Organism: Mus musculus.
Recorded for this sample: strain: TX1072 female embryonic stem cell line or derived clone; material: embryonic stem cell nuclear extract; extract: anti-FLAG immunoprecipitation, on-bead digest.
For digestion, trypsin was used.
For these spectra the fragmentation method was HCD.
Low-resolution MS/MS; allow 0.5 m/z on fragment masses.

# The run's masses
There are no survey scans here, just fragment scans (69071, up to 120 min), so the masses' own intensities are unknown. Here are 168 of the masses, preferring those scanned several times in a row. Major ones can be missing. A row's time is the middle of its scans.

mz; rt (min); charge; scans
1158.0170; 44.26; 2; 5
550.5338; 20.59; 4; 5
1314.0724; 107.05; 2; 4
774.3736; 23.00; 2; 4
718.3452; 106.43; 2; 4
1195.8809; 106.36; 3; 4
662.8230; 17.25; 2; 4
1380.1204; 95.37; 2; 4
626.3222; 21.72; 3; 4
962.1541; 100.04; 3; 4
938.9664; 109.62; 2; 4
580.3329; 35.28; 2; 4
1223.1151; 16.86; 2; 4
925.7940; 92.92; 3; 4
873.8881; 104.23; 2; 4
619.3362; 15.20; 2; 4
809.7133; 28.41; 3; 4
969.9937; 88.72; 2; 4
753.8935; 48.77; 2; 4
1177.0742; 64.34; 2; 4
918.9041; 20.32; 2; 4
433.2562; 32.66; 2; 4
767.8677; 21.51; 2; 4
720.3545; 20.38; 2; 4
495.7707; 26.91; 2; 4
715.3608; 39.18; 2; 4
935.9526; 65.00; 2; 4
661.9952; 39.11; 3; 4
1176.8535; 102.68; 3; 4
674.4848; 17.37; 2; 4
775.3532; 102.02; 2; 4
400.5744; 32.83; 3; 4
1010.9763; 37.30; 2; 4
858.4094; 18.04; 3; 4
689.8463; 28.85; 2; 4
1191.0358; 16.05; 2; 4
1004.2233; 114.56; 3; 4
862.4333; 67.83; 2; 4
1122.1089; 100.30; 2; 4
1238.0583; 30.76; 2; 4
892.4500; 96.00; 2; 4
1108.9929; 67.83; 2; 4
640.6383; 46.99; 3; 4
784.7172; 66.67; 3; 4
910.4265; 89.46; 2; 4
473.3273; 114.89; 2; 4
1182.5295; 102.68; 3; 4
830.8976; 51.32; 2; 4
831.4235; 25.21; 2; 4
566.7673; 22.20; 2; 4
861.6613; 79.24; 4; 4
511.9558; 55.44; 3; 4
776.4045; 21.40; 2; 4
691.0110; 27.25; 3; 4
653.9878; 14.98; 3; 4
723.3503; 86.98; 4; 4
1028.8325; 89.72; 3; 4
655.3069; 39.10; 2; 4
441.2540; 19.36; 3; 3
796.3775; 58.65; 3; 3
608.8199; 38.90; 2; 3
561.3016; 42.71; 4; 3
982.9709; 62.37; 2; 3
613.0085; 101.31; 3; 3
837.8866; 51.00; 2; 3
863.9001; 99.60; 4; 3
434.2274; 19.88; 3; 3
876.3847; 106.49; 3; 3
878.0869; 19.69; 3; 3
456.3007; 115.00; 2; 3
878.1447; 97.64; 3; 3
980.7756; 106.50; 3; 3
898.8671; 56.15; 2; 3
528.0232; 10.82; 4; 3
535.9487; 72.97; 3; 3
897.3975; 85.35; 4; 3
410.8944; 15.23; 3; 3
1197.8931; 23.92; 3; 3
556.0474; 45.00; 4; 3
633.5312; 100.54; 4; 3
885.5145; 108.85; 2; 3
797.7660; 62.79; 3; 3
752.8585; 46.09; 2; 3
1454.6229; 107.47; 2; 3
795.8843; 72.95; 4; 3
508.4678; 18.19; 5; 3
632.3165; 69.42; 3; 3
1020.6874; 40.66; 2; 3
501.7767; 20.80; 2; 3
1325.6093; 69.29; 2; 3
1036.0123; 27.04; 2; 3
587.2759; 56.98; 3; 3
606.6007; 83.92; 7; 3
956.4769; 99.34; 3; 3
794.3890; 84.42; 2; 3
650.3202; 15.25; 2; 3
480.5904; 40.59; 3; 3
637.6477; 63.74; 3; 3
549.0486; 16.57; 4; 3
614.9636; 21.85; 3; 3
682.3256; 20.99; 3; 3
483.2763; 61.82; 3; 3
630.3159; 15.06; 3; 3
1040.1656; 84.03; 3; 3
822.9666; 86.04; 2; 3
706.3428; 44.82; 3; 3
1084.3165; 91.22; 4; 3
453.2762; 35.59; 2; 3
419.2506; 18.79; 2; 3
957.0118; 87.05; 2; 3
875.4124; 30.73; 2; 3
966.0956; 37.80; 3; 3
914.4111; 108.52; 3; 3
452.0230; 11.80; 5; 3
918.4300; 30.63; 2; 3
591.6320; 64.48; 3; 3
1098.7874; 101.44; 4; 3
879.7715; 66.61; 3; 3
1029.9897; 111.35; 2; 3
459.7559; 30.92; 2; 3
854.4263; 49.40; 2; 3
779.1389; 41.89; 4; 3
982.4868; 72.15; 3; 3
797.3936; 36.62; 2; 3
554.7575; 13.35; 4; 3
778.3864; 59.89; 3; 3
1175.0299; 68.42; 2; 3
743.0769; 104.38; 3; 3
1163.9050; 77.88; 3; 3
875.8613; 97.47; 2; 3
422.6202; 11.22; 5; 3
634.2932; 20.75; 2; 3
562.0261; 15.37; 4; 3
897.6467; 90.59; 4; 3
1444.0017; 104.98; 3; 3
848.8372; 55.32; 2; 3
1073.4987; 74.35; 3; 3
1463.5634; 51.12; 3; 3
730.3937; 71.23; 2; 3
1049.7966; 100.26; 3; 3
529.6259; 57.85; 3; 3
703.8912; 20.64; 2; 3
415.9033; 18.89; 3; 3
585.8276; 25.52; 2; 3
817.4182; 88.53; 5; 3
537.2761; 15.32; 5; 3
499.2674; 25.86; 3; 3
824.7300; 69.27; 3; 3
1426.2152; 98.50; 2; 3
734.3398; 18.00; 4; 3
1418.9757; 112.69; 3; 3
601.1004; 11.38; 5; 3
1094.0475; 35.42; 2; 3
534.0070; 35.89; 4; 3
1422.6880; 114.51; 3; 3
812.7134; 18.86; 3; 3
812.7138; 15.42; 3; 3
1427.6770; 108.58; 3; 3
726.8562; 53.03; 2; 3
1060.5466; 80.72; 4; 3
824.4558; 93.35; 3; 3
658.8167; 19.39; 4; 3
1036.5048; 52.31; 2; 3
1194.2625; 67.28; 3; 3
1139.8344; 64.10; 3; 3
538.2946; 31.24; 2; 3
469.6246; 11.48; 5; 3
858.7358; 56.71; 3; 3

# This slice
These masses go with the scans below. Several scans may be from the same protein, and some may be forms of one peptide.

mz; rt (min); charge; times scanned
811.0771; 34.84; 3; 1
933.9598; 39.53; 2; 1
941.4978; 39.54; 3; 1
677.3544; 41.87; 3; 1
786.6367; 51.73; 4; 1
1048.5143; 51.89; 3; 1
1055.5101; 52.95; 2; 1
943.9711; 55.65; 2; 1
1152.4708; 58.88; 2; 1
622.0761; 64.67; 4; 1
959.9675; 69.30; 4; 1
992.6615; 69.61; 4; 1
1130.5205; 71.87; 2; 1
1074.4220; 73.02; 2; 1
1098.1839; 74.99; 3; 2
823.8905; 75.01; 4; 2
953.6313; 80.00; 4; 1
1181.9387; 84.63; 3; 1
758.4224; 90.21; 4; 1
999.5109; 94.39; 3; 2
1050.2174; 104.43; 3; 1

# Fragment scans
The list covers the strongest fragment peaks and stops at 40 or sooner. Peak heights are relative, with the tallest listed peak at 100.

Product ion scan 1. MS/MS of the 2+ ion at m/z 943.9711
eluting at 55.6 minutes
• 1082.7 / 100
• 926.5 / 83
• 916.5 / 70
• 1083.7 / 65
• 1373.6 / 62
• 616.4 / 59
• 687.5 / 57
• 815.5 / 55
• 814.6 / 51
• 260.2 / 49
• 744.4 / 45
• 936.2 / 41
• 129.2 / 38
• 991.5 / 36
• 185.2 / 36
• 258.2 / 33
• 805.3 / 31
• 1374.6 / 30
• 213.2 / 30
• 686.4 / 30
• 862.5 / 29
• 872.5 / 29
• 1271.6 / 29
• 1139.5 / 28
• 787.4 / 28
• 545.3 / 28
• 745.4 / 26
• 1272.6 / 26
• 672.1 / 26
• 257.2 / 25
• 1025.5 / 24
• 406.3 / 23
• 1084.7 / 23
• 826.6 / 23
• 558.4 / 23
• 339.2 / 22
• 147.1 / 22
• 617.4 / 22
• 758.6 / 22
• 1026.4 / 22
Possible peptides:
1) SGDLGDMEPLKGAPLMQK (confidence 99%)
What each peak is: y1 (147.1) | y3 (406.3) | y5 (616.4) | y6 (687.5) | y7 (744.4) | y8 (872.5) | y10 (1082.7) | y12 2+ (672.1) | y15 2+ (814.6) | b3 (260.2) | b6 (545.3) | b8 (805.3) | b13 (1271.6) | y1-H2O (129.2) | y2-H2O (257.2) | y2-NH3 (258.2) | b8-H2O (787.4) | y5 iso1 (617.4) | y7 iso1 (745.4) | y10 iso1 (1083.7) | b13 iso1 (1272.6)

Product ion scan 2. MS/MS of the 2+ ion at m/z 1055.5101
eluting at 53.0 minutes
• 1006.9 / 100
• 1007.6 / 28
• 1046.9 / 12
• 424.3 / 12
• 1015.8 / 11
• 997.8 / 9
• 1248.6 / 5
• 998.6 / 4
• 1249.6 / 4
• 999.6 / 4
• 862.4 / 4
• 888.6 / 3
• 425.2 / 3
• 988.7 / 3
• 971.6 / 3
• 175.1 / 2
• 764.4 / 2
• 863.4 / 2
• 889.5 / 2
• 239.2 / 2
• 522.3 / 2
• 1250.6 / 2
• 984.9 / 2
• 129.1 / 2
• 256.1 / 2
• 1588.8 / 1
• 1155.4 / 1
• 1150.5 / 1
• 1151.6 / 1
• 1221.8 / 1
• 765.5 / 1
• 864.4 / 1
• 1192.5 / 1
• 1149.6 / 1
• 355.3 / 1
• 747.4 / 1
Possible peptides:
1) VRVS[+79.9663]PQDANSLMANGTLTR (confidence 90%)
What each peak is: y1 (175.1) | y8 (863.4) | y12 (1248.6) | b2 (256.1) | b3 (355.3) | b4 (522.3) | b6 (747.4) | b7 (862.4) | b2-NH3 (239.2) | b4-H3PO4 (424.3) | b7-H3PO4 (764.4) | b11-H3PO4 (1149.6) | precursor-H3PO4 2+ (1006.9) | b4-H3PO4 iso1 (425.2) | b7-H3PO4 iso1 (765.5) | y8 iso1 (864.4) | y12 iso1 (1249.6)

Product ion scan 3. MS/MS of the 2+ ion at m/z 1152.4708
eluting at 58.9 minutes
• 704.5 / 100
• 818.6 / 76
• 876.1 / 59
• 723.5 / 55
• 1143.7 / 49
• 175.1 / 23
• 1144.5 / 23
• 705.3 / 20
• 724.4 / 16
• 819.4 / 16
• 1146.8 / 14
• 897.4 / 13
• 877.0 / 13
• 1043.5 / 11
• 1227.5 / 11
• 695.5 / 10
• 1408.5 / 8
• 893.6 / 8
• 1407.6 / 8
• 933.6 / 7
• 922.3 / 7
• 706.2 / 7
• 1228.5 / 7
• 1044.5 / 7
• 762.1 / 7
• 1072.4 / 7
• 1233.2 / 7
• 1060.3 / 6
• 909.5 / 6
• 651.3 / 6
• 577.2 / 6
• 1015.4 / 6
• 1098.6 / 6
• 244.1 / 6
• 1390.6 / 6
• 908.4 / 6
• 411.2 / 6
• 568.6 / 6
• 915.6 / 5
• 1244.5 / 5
Possible peptides:
1) SMGYDDLDYGMMSDYGTARR (confidence 90%)
What each peak is: y1 (175.1) | y6 (723.5) | y11 (1244.5) | y12 (1407.6) | y12 2+ (704.5) | y13 2+ (762.1) | y14 2+ (818.6) | y15 2+ (876.1) | y16 2+ (933.6) | y18 2+ (1043.5) | b8 (897.4) | b9 (1060.3) | y8-NH3 (908.4) | y11-NH3 (1227.5) | y12-NH3 (1390.6) | y12-H2O 2+ (695.5) | b6-H2O (651.3) | a4 (411.2) | precursor-H2O 2+ (1143.7) | y6 iso1 (724.4) | y11-NH3 iso1 (1228.5) | y12 iso1 (1408.5)

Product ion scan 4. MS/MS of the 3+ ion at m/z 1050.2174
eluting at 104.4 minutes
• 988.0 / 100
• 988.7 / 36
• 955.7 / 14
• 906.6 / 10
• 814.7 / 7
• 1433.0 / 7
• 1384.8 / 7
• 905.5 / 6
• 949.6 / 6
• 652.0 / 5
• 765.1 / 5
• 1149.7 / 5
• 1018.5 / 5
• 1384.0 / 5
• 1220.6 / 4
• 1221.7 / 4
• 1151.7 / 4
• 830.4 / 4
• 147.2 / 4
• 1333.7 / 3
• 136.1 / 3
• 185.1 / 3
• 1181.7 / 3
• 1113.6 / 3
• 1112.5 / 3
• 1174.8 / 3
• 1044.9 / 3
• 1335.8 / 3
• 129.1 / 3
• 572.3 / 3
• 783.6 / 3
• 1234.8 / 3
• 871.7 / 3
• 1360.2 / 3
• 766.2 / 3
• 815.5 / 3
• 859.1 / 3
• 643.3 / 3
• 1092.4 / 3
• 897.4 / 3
Possible peptides:
1) GMPPPSNWRQPELPEVIAMLGFRLDAVK (confidence 90%)
What each peak is: y1 (147.2) | y8 (905.5) | y9 (1018.5) | y10 (1149.7) | y12 (1333.7) | y21 2+ (1234.8) | y24 2+ (1384.0) | y26 3+ (988.0) | b10 (1151.7) | b15 2+ (859.1) | b24 3+ (906.6) | y1-H2O (129.1) | b20-H2O 2+ (1113.6)

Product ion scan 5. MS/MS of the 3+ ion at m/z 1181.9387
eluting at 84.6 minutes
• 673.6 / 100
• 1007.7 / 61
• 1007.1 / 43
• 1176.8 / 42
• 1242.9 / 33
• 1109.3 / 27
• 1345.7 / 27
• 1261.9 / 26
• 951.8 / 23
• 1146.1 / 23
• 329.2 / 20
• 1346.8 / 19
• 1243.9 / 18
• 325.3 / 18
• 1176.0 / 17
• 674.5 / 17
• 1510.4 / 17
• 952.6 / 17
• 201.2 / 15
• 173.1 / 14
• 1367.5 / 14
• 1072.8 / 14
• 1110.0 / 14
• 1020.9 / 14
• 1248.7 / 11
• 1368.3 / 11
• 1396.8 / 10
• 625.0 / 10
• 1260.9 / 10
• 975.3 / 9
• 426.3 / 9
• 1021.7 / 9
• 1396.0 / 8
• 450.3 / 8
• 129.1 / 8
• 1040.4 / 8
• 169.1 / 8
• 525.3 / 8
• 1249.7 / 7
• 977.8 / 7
Possible peptides:
1) TVQPVPMGPDGLPVDASAVSNN[+0.9840]YIQTLGRDFRK (confidence 50%)
2) TVQPVPMGPDGLPVDASAVSNNYIQ[+0.9840]TLGRDFRK (confidence 25%)
3) TVQPVPMGPDGLPVDASAVSN[+0.9840]NYIQTLGRDFRK (confidence 5%)
The doubt is over which residue is modified.
What each peak is, taking the likeliest candidate: y3 (450.3) | y11 (1396.8) | y18 2+ (1020.9) | y21 2+ (1176.8) | y23 2+ (1261.9) | y25 2+ (1367.5) | y26 2+ (1396.0) | y28 2+ (1510.4) | y28 3+ (1007.1) | y29 3+ (1040.4) | y30 3+ (1072.8) | b2 (201.2) | b3 (329.2) | b4 (426.3) | b5 (525.3) | y1-H2O (129.1) | a2 (173.1) | precursor-H2O 3+ (1176.0)

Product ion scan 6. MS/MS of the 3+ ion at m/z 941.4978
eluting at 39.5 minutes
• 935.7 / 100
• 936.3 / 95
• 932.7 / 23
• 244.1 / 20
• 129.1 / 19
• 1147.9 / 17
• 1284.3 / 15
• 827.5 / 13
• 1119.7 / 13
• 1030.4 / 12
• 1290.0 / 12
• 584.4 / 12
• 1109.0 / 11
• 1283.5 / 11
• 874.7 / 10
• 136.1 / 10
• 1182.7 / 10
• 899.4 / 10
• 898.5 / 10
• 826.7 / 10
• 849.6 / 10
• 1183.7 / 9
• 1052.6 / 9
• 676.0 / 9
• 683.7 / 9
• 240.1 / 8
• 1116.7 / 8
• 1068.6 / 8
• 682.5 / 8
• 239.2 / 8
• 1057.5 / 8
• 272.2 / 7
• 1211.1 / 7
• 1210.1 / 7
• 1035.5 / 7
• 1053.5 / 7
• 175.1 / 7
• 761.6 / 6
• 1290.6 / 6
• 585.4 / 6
Possible peptides:
1) QKFSDLKLNGPQDHNHLLYSTIPR picked at isotope +1 (confidence 50%)
2) QKFSDLKLN[+0.9840]GPQDHNHLLYSTIPR (confidence 30%)
Either deamidation, or the instrument picked a heavier isotope.
What each peak is, taking the likeliest candidate: y1 (175.1) | y2 (272.2) | y4 2+ (244.1) | y7 (849.6) | y11 2+ (676.0) | y15 2+ (874.7) | y19 2+ (1109.0) | y22 2+ (1283.5) | y23 3+ (898.5) | b2 2+ (129.1) | b2-H2O (239.2) | b2-NH3 (240.1) | b9-NH3 (1057.5) | Y immonium (136.1)

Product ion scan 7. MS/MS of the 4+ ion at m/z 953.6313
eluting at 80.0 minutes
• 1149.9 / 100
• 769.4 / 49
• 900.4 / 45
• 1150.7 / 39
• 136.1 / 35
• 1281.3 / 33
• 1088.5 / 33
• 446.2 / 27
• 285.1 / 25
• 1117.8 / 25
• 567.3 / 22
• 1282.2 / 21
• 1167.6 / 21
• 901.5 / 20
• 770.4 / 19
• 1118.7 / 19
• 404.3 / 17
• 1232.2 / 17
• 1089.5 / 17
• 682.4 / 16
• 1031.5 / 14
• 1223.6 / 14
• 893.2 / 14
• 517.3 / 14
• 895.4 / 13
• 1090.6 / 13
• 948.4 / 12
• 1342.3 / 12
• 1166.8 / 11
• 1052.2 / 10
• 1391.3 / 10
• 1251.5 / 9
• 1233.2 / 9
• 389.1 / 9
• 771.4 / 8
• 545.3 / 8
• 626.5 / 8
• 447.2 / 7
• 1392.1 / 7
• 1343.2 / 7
Possible peptides:
1) FHPEPYGLEDDQRS[+79.9663]MGYDDLDYGMMSDYGTAR (confidence 60%)
2) FHPEPYGLEDDQRSMGY[+79.9663]DDLDYGMMSDYGTAR (confidence 20%)
The doubt is over which residue is modified.
What each peak is, taking the likeliest candidate: y4 (404.3) | y5 (567.3) | y6 (682.4) | y7 (769.4) | y8 (900.4) | y9 (1031.5) | y10 (1088.5) | y11 (1251.5) | y11 2+ (626.5) | b2 (285.1) | b17 2+ (1052.2) | b19 2+ (1166.8) | b20 2+ (1223.6) | b21 2+ (1281.3) | b23 2+ (1391.3) | b15-H3PO4 2+ (893.2) | b21-H3PO4 2+ (1232.2) | b23-H3PO4 2+ (1342.3) | Y immonium (136.1) | y7 iso1 (770.4) | y8 iso1 (901.5) | y10 iso1 (1089.5)

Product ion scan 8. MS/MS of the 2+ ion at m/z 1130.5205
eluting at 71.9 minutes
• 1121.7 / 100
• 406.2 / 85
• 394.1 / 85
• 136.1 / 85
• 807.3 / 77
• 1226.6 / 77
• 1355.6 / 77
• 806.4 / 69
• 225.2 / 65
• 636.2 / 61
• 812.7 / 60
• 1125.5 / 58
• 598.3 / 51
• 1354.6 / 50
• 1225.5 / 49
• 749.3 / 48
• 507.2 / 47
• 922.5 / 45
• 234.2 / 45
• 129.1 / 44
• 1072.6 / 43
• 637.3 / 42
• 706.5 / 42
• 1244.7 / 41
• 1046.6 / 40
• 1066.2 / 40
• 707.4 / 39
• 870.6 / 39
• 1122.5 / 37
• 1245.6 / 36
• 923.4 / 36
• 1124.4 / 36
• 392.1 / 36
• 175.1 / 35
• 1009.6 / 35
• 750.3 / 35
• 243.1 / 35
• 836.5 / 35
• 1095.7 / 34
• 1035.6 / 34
Possible peptides: unknown

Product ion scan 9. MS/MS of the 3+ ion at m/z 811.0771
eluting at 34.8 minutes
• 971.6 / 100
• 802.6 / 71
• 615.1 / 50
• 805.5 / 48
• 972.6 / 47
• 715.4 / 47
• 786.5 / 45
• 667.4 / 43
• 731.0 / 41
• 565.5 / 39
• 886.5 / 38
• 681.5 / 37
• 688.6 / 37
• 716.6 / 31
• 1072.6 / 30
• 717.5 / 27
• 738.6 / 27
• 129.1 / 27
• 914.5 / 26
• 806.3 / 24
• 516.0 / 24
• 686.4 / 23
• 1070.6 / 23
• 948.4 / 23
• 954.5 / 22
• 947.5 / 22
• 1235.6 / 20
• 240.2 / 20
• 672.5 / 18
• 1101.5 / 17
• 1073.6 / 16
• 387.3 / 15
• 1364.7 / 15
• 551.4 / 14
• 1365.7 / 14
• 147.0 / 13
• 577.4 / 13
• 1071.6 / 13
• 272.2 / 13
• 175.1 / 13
Possible peptides:
1) DFRKNGN[+0.9840]GGPGPYVGQAGTATLPR (confidence 40%)
2) DFRKN[+0.9840]GNGGPGPYVGQAGTATLPR (confidence 40%)
The doubt is over which residue is modified.
What each peak is, taking the likeliest candidate: y1 (175.1) | y2 (272.2) | y7 (715.4) | y8 (786.5) | y9 (914.5) | y10 (971.6) | y11 (1070.6) | b9 (947.5) | b11 (1101.5) | b11 2+ (551.4) | b13 2+ (681.5) | b14 2+ (731.0) | y10-NH3 (954.5) | b13-H2O 2+ (672.5) | y10 iso1 (972.6) | y11 iso1 (1071.6)

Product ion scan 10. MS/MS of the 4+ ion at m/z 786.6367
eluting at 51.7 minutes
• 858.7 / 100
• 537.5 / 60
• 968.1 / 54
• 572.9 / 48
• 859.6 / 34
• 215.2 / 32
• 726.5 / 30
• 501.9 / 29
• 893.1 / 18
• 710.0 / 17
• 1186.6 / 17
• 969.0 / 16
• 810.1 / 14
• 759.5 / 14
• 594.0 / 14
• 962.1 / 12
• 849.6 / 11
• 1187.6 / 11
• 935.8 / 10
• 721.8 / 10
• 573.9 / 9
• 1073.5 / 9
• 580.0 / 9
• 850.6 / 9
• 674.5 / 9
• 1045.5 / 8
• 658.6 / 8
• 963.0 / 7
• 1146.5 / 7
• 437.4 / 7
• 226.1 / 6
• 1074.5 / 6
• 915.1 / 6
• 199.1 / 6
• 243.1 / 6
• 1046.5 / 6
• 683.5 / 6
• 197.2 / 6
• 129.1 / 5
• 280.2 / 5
Possible peptides:
1) EIPQAERYQEALPTVANSTGPHAASCFGAK (confidence 90%)
What each peak is: y7 (683.5) | y11 (1045.5) | y12 (1146.5) | y14 2+ (674.5) | y15 2+ (710.0) | y16 2+ (759.5) | y17 2+ (810.1) | y18 2+ (858.7) | y18 3+ (572.9) | y19 2+ (915.1) | y26 3+ (893.1) | y27 3+ (935.8) | y28 3+ (968.1) | b2 (243.1) | b11 2+ (658.6) | y1-H2O (129.1) | y18-H2O 2+ (849.6) | b22-H2O 2+ (1186.6) | a2 (215.2) | y28-H2O 3+ or y28-NH3 3+ (962.1) | y11 iso1 (1046.5)

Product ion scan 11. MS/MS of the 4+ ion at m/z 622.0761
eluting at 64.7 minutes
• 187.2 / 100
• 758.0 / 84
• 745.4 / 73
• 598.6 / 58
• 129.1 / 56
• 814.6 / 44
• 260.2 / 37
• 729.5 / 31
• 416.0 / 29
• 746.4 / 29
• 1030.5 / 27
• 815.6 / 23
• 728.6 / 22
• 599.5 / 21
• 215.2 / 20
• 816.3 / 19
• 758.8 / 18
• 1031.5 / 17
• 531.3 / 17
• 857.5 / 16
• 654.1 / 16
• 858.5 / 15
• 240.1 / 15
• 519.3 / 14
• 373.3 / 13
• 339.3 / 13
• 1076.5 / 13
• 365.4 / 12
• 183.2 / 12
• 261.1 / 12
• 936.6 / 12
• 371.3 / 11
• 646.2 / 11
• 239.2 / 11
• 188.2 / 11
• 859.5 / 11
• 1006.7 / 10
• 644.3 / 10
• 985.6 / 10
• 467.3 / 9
Possible peptides:
1) TLDRSGDLGDMEPLKGAPLMQKI (confidence 90%)
What each peak is: y2 (260.2) | y4 (519.3) | y6 (729.5) | y6 2+ (365.4) | y8 (857.5) | y9 (985.6) | y11 2+ (598.6) | y13 2+ (728.6) | y15 2+ (814.6) | y21 3+ (758.0) | b2 (215.2) | b7 (745.4) | b7 2+ (373.3) | b10 (1030.5) | b12 2+ (646.2) | y3-NH3 (371.3) | y12-H2O 2+ (654.1) | a2 (187.2) | b7 iso1 (746.4) | b10 iso1 (1031.5)

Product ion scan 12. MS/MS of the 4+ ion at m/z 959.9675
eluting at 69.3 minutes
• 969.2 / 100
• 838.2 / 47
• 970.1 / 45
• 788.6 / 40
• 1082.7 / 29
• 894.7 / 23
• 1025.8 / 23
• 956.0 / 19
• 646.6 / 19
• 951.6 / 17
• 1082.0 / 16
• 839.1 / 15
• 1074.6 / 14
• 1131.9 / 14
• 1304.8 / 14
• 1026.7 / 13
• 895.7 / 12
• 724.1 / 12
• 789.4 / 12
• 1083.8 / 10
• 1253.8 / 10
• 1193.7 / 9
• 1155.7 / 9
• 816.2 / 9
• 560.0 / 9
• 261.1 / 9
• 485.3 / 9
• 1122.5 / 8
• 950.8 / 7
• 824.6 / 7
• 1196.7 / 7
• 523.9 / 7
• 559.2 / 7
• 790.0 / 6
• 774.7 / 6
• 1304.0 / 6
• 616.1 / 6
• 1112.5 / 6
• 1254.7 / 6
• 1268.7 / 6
Possible peptides:
1) MEIVDHALHALTDEVIIPHSGWEREPNEDCKPR (confidence 90%)
What each peak is: y16 2+ (969.2) | y16 3+ (646.6) | y17 2+ (1025.8) | y18 2+ (1082.0) | y19 2+ (1131.9) | y21 2+ (1253.8) | y22 2+ (1304.0) | b2 (261.1) | b9 2+ (523.9) | b10 2+ (559.2) | b11 2+ (616.1) | b13 2+ (724.1) | b14 2+ (788.6) | b15 2+ (838.2) | b16 2+ (894.7) | b17 2+ (950.8) | b29 3+ (1112.5) | y4-H2O (485.3) | y29 3+ or y19-H2O 2+ (1122.5)

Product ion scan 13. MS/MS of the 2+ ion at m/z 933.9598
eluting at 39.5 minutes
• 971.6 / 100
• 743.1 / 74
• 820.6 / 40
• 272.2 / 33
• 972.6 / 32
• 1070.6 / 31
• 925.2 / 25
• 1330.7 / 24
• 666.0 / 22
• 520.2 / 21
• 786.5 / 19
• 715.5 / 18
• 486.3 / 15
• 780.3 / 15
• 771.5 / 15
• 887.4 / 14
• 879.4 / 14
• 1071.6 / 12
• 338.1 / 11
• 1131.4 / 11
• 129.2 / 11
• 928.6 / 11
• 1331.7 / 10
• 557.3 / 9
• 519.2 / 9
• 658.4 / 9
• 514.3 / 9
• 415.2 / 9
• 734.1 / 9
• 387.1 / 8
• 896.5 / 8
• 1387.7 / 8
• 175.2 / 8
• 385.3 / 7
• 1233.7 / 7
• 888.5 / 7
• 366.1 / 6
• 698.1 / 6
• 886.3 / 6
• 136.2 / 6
Possible peptides:
1) N[-17.0265]GNGGPGPYVGQAGTATLPR (confidence 35%)
2) NGN[-17.0265]GGPGPYVGQAGTATLPR (confidence 35%)
The doubt is over which residue is modified.
What each peak is, taking the likeliest candidate: y1 (175.2) | y2 (272.2) | y3 (385.3) | y4 (486.3) | y5 (557.3) | y6 (658.4) | y7 (715.5) | y8 (786.5) | y10 (971.6) | y11 (1070.6) | y12 (1233.7) | y13 (1330.7) | y13 2+ (666.0) | y14 (1387.7) | y15 2+ (743.1) | y16 2+ (771.5) | b10 (896.5) | y15-H2O 2+ (734.1) | b5-NH3 (366.1) | b7-H2O (519.2) | b7-NH3 (520.2) | b9-NH3 (780.3) | b10-NH3 (879.4) | precursor-H2O 2+ (925.2) | Y immonium (136.2) | y10 iso1 (972.6) | y11 iso1 (1071.6) | y13 iso1 (1331.7)

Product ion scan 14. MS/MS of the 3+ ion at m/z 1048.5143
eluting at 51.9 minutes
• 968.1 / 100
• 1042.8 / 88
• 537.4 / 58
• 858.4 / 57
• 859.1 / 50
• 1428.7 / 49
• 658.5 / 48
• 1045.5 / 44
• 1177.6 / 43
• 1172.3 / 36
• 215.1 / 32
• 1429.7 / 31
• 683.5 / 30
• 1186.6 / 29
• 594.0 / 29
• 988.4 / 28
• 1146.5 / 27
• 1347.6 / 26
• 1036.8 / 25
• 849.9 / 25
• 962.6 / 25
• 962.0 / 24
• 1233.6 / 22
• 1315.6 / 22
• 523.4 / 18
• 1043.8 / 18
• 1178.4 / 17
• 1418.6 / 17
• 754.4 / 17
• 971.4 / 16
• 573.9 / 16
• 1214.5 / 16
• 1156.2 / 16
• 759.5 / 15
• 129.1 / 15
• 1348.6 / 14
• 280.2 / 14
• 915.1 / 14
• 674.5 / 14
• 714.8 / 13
The same neutral mass as scan 10, at another charge and at about the same time. Shared peaks include that scan's b11 2+, y11, y12, y14 2+, y16 2+, y18 2+, y19 2+ and y28 3+.
Possible peptides:
1) EIPQAERYQEALPTVANSTGPHAASCFGAK (confidence 90%)
What each peak is: y8 (754.4) | y10 (988.4) | y11 (1045.5) | y11 2+ (523.4) | y12 (1146.5) | y12 2+ (573.9) | y13 (1233.6) | y14 (1347.6) | y14 2+ (674.5) | y15 (1418.6) | y16 2+ (759.5) | y18 2+ (858.4) | y19 2+ (915.1) | y28 3+ (968.1) | b11 (1315.6) | b11 2+ (658.5) | b12 (1428.7) | b12 2+ (714.8) | y1-H2O (129.1) | y10-NH3 (971.4) | b22-H2O 2+ (1186.6) | a2 (215.1) | y18-NH3 2+ or y18-H2O 2+ (849.9) | precursor-H2O 3+ (1042.8) | y14 iso1 (1348.6) | b12 iso1 (1429.7)

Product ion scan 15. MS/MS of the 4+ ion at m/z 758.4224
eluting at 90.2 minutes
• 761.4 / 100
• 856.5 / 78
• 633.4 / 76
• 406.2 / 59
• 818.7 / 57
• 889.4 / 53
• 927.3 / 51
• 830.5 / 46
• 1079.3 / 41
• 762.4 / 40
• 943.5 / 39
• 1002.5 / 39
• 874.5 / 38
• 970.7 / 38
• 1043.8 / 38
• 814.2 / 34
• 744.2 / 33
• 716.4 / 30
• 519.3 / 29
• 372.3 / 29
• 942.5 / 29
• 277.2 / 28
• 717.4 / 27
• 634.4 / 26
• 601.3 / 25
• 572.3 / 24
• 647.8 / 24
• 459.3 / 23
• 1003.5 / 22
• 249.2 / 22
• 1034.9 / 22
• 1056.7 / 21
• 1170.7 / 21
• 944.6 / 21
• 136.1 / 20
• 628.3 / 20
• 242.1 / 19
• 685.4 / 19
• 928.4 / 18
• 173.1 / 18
Possible peptides:
1) IYISLLKESKTPAILEASAGAIQNLCAGR (confidence 90%)
What each peak is: y4 (406.2) | y5 (519.3) | y6 (633.4) | y7 (761.4) | y8 (874.5) | y10 (1002.5) | b2 (277.2) | b20 2+ (1043.8) | b21 2+ (1079.3) | y8-H2O (856.5) | b4-H2O (459.3) | b17-H2O 2+ (927.3) | b18-H2O 2+ (970.7) | b20-H2O 2+ (1034.9) | a2 (249.2) | b3-H2O or y7-H2O 2+ (372.3) | b6-H2O or y21-H2O 3+ (685.4) | Y immonium (136.1) | y6 iso1 (634.4) | y7 iso1 (762.4) | y10 iso1 (1003.5)

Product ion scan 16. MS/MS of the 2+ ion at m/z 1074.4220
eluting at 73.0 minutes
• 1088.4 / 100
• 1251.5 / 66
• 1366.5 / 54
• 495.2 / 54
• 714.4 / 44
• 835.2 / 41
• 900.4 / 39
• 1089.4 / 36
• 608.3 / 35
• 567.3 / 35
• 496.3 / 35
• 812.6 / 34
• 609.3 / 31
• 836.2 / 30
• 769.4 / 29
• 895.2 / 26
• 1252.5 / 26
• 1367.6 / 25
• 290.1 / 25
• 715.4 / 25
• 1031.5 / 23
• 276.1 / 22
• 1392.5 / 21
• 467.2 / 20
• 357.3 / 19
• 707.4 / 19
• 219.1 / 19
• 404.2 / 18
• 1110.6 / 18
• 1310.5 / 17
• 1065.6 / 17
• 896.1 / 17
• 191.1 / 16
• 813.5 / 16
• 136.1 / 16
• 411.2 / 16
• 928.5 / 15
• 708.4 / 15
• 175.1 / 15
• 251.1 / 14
Against scan 3, this peptide measures about 156.10 Da lighter. Shared peaks include that scan's y1. Shifted by that mass: scan 3's y6 to 567.3 (y5 here), y11 to 1088.4 (y10 here), y12 to 1251.5 (y11 here).
Possible peptides:
1) SMGYDDLDYGMMSDYGTAR (confidence 99%)
What each peak is: y1 (175.1) | y4 (404.2) | y5 (567.3) | y7 (769.4) | y8 (900.4) | y9 (1031.5) | y10 (1088.4) | y11 (1251.5) | y12 (1366.5) | b2 (219.1) | b3 (276.1) | a2 (191.1) | a4 (411.2) | precursor-H2O 2+ (1065.6) | Y immonium (136.1) | y10 iso1 (1089.4) | y11 iso1 (1252.5) | y12 iso1 (1367.6)

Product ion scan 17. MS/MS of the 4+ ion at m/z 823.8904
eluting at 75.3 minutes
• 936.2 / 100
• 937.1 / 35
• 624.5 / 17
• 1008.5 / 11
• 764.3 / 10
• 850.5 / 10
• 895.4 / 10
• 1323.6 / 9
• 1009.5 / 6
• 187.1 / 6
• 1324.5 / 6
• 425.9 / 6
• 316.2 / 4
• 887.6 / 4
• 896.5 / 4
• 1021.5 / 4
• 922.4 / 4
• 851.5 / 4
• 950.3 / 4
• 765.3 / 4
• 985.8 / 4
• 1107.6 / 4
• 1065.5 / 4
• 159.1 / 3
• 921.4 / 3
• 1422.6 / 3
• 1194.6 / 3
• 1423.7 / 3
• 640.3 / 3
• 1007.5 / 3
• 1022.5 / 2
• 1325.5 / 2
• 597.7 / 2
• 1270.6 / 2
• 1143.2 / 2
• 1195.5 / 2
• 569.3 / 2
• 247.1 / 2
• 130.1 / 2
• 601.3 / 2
Possible peptides:
1) LRSYEDMIGEEVPPDQYYWAPLAQHER (confidence 99%)
What each peak is: y4 (569.3) | y5 (640.3) | y7 (850.5) | y7 2+ (425.9) | y9 (1107.6) | y14 2+ (887.6) | y15 2+ (936.2) | y15 3+ (624.5) | y16 2+ (985.8) | y19 2+ (1143.2) | b6 (764.3) | b7 (895.4) | b8 (1008.5) | b9 (1065.5) | b10 (1194.6) | b10 2+ (597.7) | b11 (1323.6) | b12 (1422.6) | W immonium (159.1) | b6 iso1 (765.3) | y7 iso1 (851.5) | b7 iso1 (896.5) | b8 iso1 (1009.5) | b10 iso1 (1195.5) | b11 iso1 (1324.5) | b12 iso1 (1423.7)

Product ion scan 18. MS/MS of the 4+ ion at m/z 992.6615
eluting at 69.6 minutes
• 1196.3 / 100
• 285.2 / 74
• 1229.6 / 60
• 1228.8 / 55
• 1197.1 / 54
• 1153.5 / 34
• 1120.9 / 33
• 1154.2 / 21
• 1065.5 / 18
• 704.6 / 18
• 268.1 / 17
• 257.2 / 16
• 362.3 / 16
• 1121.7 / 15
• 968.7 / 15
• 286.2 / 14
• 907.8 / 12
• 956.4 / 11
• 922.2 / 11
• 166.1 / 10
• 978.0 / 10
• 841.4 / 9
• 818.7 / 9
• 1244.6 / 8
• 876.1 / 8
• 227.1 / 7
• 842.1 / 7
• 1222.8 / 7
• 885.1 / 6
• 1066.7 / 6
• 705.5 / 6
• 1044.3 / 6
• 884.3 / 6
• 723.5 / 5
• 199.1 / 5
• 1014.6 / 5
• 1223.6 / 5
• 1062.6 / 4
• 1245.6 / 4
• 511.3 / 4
Possible peptides:
1) FHPEPY[+79.9663]GLEDDQRSMGYDDLDYGMMSDYGTARR (confidence 30%)
2) FHPEPYGLEDDQRS[+79.9663]MGYDDLDYGMMSDYGTARR (confidence 25%)
3) FHPEPYGLEDDQRSMGY[+79.9663]DDLDYGMMSDYGTARR (confidence 25%)
The doubt is over which residue is modified.
What each peak is, taking the likeliest candidate: y2 2+ (166.1) | y6 (723.5) | y6 2+ (362.3) | y11 (1244.6) | y12 2+ (704.6) | y14 2+ (818.7) | y28 3+ (1120.9) | y29 3+ (1153.5) | y30 3+ (1196.3) | y31 3+ (1228.8) | b2 (285.2) | b26 3+ (1044.3) | b2-NH3 (268.1) | a2 (257.2) | y11 iso1 (1245.6)

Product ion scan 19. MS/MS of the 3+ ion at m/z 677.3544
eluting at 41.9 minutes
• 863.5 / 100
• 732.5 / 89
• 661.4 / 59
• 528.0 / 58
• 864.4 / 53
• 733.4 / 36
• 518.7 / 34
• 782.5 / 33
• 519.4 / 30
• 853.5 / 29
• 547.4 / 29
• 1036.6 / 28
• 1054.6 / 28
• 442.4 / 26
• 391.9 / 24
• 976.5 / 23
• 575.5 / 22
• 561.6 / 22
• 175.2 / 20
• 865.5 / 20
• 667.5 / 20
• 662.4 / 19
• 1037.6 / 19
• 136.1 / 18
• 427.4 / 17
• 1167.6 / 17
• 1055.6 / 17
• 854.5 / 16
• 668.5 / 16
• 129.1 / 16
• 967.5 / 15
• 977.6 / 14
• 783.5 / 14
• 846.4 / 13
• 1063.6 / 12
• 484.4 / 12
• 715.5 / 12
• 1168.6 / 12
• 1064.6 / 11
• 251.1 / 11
Compared with scan 2, the neutral mass is about 79.96 Da lighter. Shared peaks include scan 2's y1 and y8. Moved by the same mass: scan 2's b4 to 442.4, b6 to 667.5, b7 to 782.5.
Possible peptides:
1) VRVSPQDANSLMANGTLTR (confidence 99%)
What each peak is: y1 (175.2) | y5 (547.4) | y6 (661.4) | y7 (732.5) | y8 (863.5) | y9 (976.5) | y10 (1063.6) | b4 (442.4) | b6 (667.5) | b7 (782.5) | b7 2+ (391.9) | b8 (853.5) | b8 2+ (427.4) | b9 (967.5) | b9 2+ (484.4) | b10 (1054.6) | b10 2+ (528.0) | b11 (1167.6) | y7-NH3 (715.5) | y8-NH3 (846.4) | b10-H2O (1036.6) | b10-H2O 2+ (518.7) | b11-H2O 2+ (575.5) | y6 iso1 (662.4) | y7 iso1 (733.4) | b7 iso1 (783.5) | b8 iso1 (854.5) | y8 iso1 (864.4) | y9 iso1 (977.6) | b10-H2O iso1 (1037.6) | b10 iso1 (1055.6) | b11 iso1 (1168.6)

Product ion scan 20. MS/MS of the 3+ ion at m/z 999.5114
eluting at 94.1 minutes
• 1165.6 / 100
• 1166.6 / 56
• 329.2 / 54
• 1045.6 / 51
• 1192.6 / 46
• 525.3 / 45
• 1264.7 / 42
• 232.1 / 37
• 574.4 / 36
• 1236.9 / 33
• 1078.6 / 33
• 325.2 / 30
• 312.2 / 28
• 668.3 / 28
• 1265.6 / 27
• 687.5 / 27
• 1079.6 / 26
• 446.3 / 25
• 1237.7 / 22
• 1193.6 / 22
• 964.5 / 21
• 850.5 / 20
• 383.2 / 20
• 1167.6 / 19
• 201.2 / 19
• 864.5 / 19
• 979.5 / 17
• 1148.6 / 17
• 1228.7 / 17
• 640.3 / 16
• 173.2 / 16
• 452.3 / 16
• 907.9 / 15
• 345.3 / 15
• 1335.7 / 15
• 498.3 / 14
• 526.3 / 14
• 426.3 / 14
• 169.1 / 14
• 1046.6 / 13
Possible peptides:
1) TVQPVPMGPDGLPVDASAVSNNYIQTLGR (confidence 99%)
What each peak is: y2 (232.1) | y3 (345.3) | y4 (446.3) | y5 (574.4) | y6 (687.5) | y7 (850.5) | y8 (964.5) | y9 (1078.6) | y10 (1165.6) | y11 (1264.7) | y12 (1335.7) | y12 2+ (668.3) | y20 2+ (1045.6) | y24 2+ (1236.9) | b2 (201.2) | b3 (329.2) | b4 (426.3) | b5 (525.3) | b12 (1192.6) | y10-NH3 (1148.6) | b3-NH3 (312.2) | a2 or y3 2+ (173.2) | b5 iso1 (526.3) | y10 iso1 (1166.6) | b12 iso1 (1193.6) | y11 iso1 (1265.6)

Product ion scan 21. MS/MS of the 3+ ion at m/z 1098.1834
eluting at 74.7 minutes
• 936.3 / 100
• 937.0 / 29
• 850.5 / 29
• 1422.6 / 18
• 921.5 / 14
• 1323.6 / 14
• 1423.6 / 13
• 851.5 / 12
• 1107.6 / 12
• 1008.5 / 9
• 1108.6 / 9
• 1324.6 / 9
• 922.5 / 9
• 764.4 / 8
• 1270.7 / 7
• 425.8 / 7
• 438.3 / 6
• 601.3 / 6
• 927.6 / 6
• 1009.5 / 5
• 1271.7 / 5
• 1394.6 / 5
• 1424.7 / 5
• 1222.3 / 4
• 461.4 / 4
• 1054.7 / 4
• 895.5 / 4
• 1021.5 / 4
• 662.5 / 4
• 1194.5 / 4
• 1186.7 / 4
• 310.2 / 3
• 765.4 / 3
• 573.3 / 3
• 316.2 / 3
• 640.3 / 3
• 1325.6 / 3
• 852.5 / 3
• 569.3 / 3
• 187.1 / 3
Same neutral mass as scan 17, at another charge. Shared peaks include that scan's b11, b12, y4, y5, y7, y7 2+, y9 and y15 2+.
Possible peptides:
1) LRSYEDMIGEEVPPDQYYWAPLAQHER (confidence 90%)
What each peak is: y4 (569.3) | y5 (640.3) | y7 (850.5) | y7 2+ (425.8) | y8 (921.5) | y8 2+ (461.4) | y9 (1107.6) | y10 (1270.7) | y15 2+ (936.3) | b6 (764.4) | b7 (895.5) | b8 (1008.5) | b10 (1194.5) | b11 (1323.6) | b11 2+ (662.5) | b12 (1422.6) | b19 2+ (1186.7) | b20 2+ (1222.3) | a12 (1394.6) | b6 iso1 (765.4) | y7 iso1 (851.5) | y8 iso1 (922.5) | b8 iso1 (1009.5) | y9 iso1 (1108.6) | y10 iso1 (1271.7) | b11 iso1 (1324.6) | b12 iso1 (1423.6)

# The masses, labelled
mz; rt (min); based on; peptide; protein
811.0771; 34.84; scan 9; DFRKNGN[+0.9840]GGPGPYVGQAGTATLPR (site uncertain); Ctnnd1
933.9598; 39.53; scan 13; N[-17.0265]GNGGPGPYVGQAGTATLPR (only a guess); Ctnnd1, if the peptide is right
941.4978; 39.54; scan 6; QKFSDLKLNGPQDHNHLLYSTIPR picked at isotope +1 (only a guess); Ctnnd1, if the peptide is right
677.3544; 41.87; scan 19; VRVSPQDANSLMANGTLTR; Ctnnd1
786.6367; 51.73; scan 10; EIPQAERYQEALPTVANSTGPHAASCFGAK; Ctnnd1
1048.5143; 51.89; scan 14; EIPQAERYQEALPTVANSTGPHAASCFGAK; Ctnnd1
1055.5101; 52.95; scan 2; VRVS[+79.9663]PQDANSLMANGTLTR; Ctnnd1
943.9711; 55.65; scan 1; SGDLGDMEPLKGAPLMQK; Ctnnd1
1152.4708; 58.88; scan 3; SMGYDDLDYGMMSDYGTARR; Ctnnd1
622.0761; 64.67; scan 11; TLDRSGDLGDMEPLKGAPLMQKI; Ctnnd1
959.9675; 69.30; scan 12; MEIVDHALHALTDEVIIPHSGWEREPNEDCKPR; Ctnnd1
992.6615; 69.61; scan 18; FHPEPY[+79.9663]GLEDDQRSMGYDDLDYGMMSDYGTARR (only a guess); Ctnnd1, if the peptide is right
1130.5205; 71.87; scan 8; unknown; -
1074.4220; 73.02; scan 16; SMGYDDLDYGMMSDYGTAR; Ctnnd1
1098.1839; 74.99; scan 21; LRSYEDMIGEEVPPDQYYWAPLAQHER; Ctnnd1
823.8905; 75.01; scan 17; LRSYEDMIGEEVPPDQYYWAPLAQHER; Ctnnd1
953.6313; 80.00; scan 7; FHPEPYGLEDDQRS[+79.9663]MGYDDLDYGMMSDYGTAR (uncertain); Ctnnd1, if the peptide is right
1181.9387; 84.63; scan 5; TVQPVPMGPDGLPVDASAVSNN[+0.9840]YIQTLGRDFRK (uncertain); Ctnnd1, if the peptide is right
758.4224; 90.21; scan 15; IYISLLKESKTPAILEASAGAIQNLCAGR; Ctnnd1
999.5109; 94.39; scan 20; TVQPVPMGPDGLPVDASAVSNNYIQTLGR; Ctnnd1
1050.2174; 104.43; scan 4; GMPPPSNWRQPELPEVIAMLGFRLDAVK; Ctnnd1

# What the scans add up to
- Scans 1, 2, 3, 4, 9, 10, 11, 12, 14, 15, 16, 17, 19, 20 and 21: 12 peptides of Catenin delta-1 (Ctnnd1, P30999). These scans cover residues 44-62, 152-204, 288-307, 318-344, 356-383, 487-519, 593-622, 667-695 and 916-938 of its 938 residues. Scans 5, 6, 7, 13 and 18 may belong here too.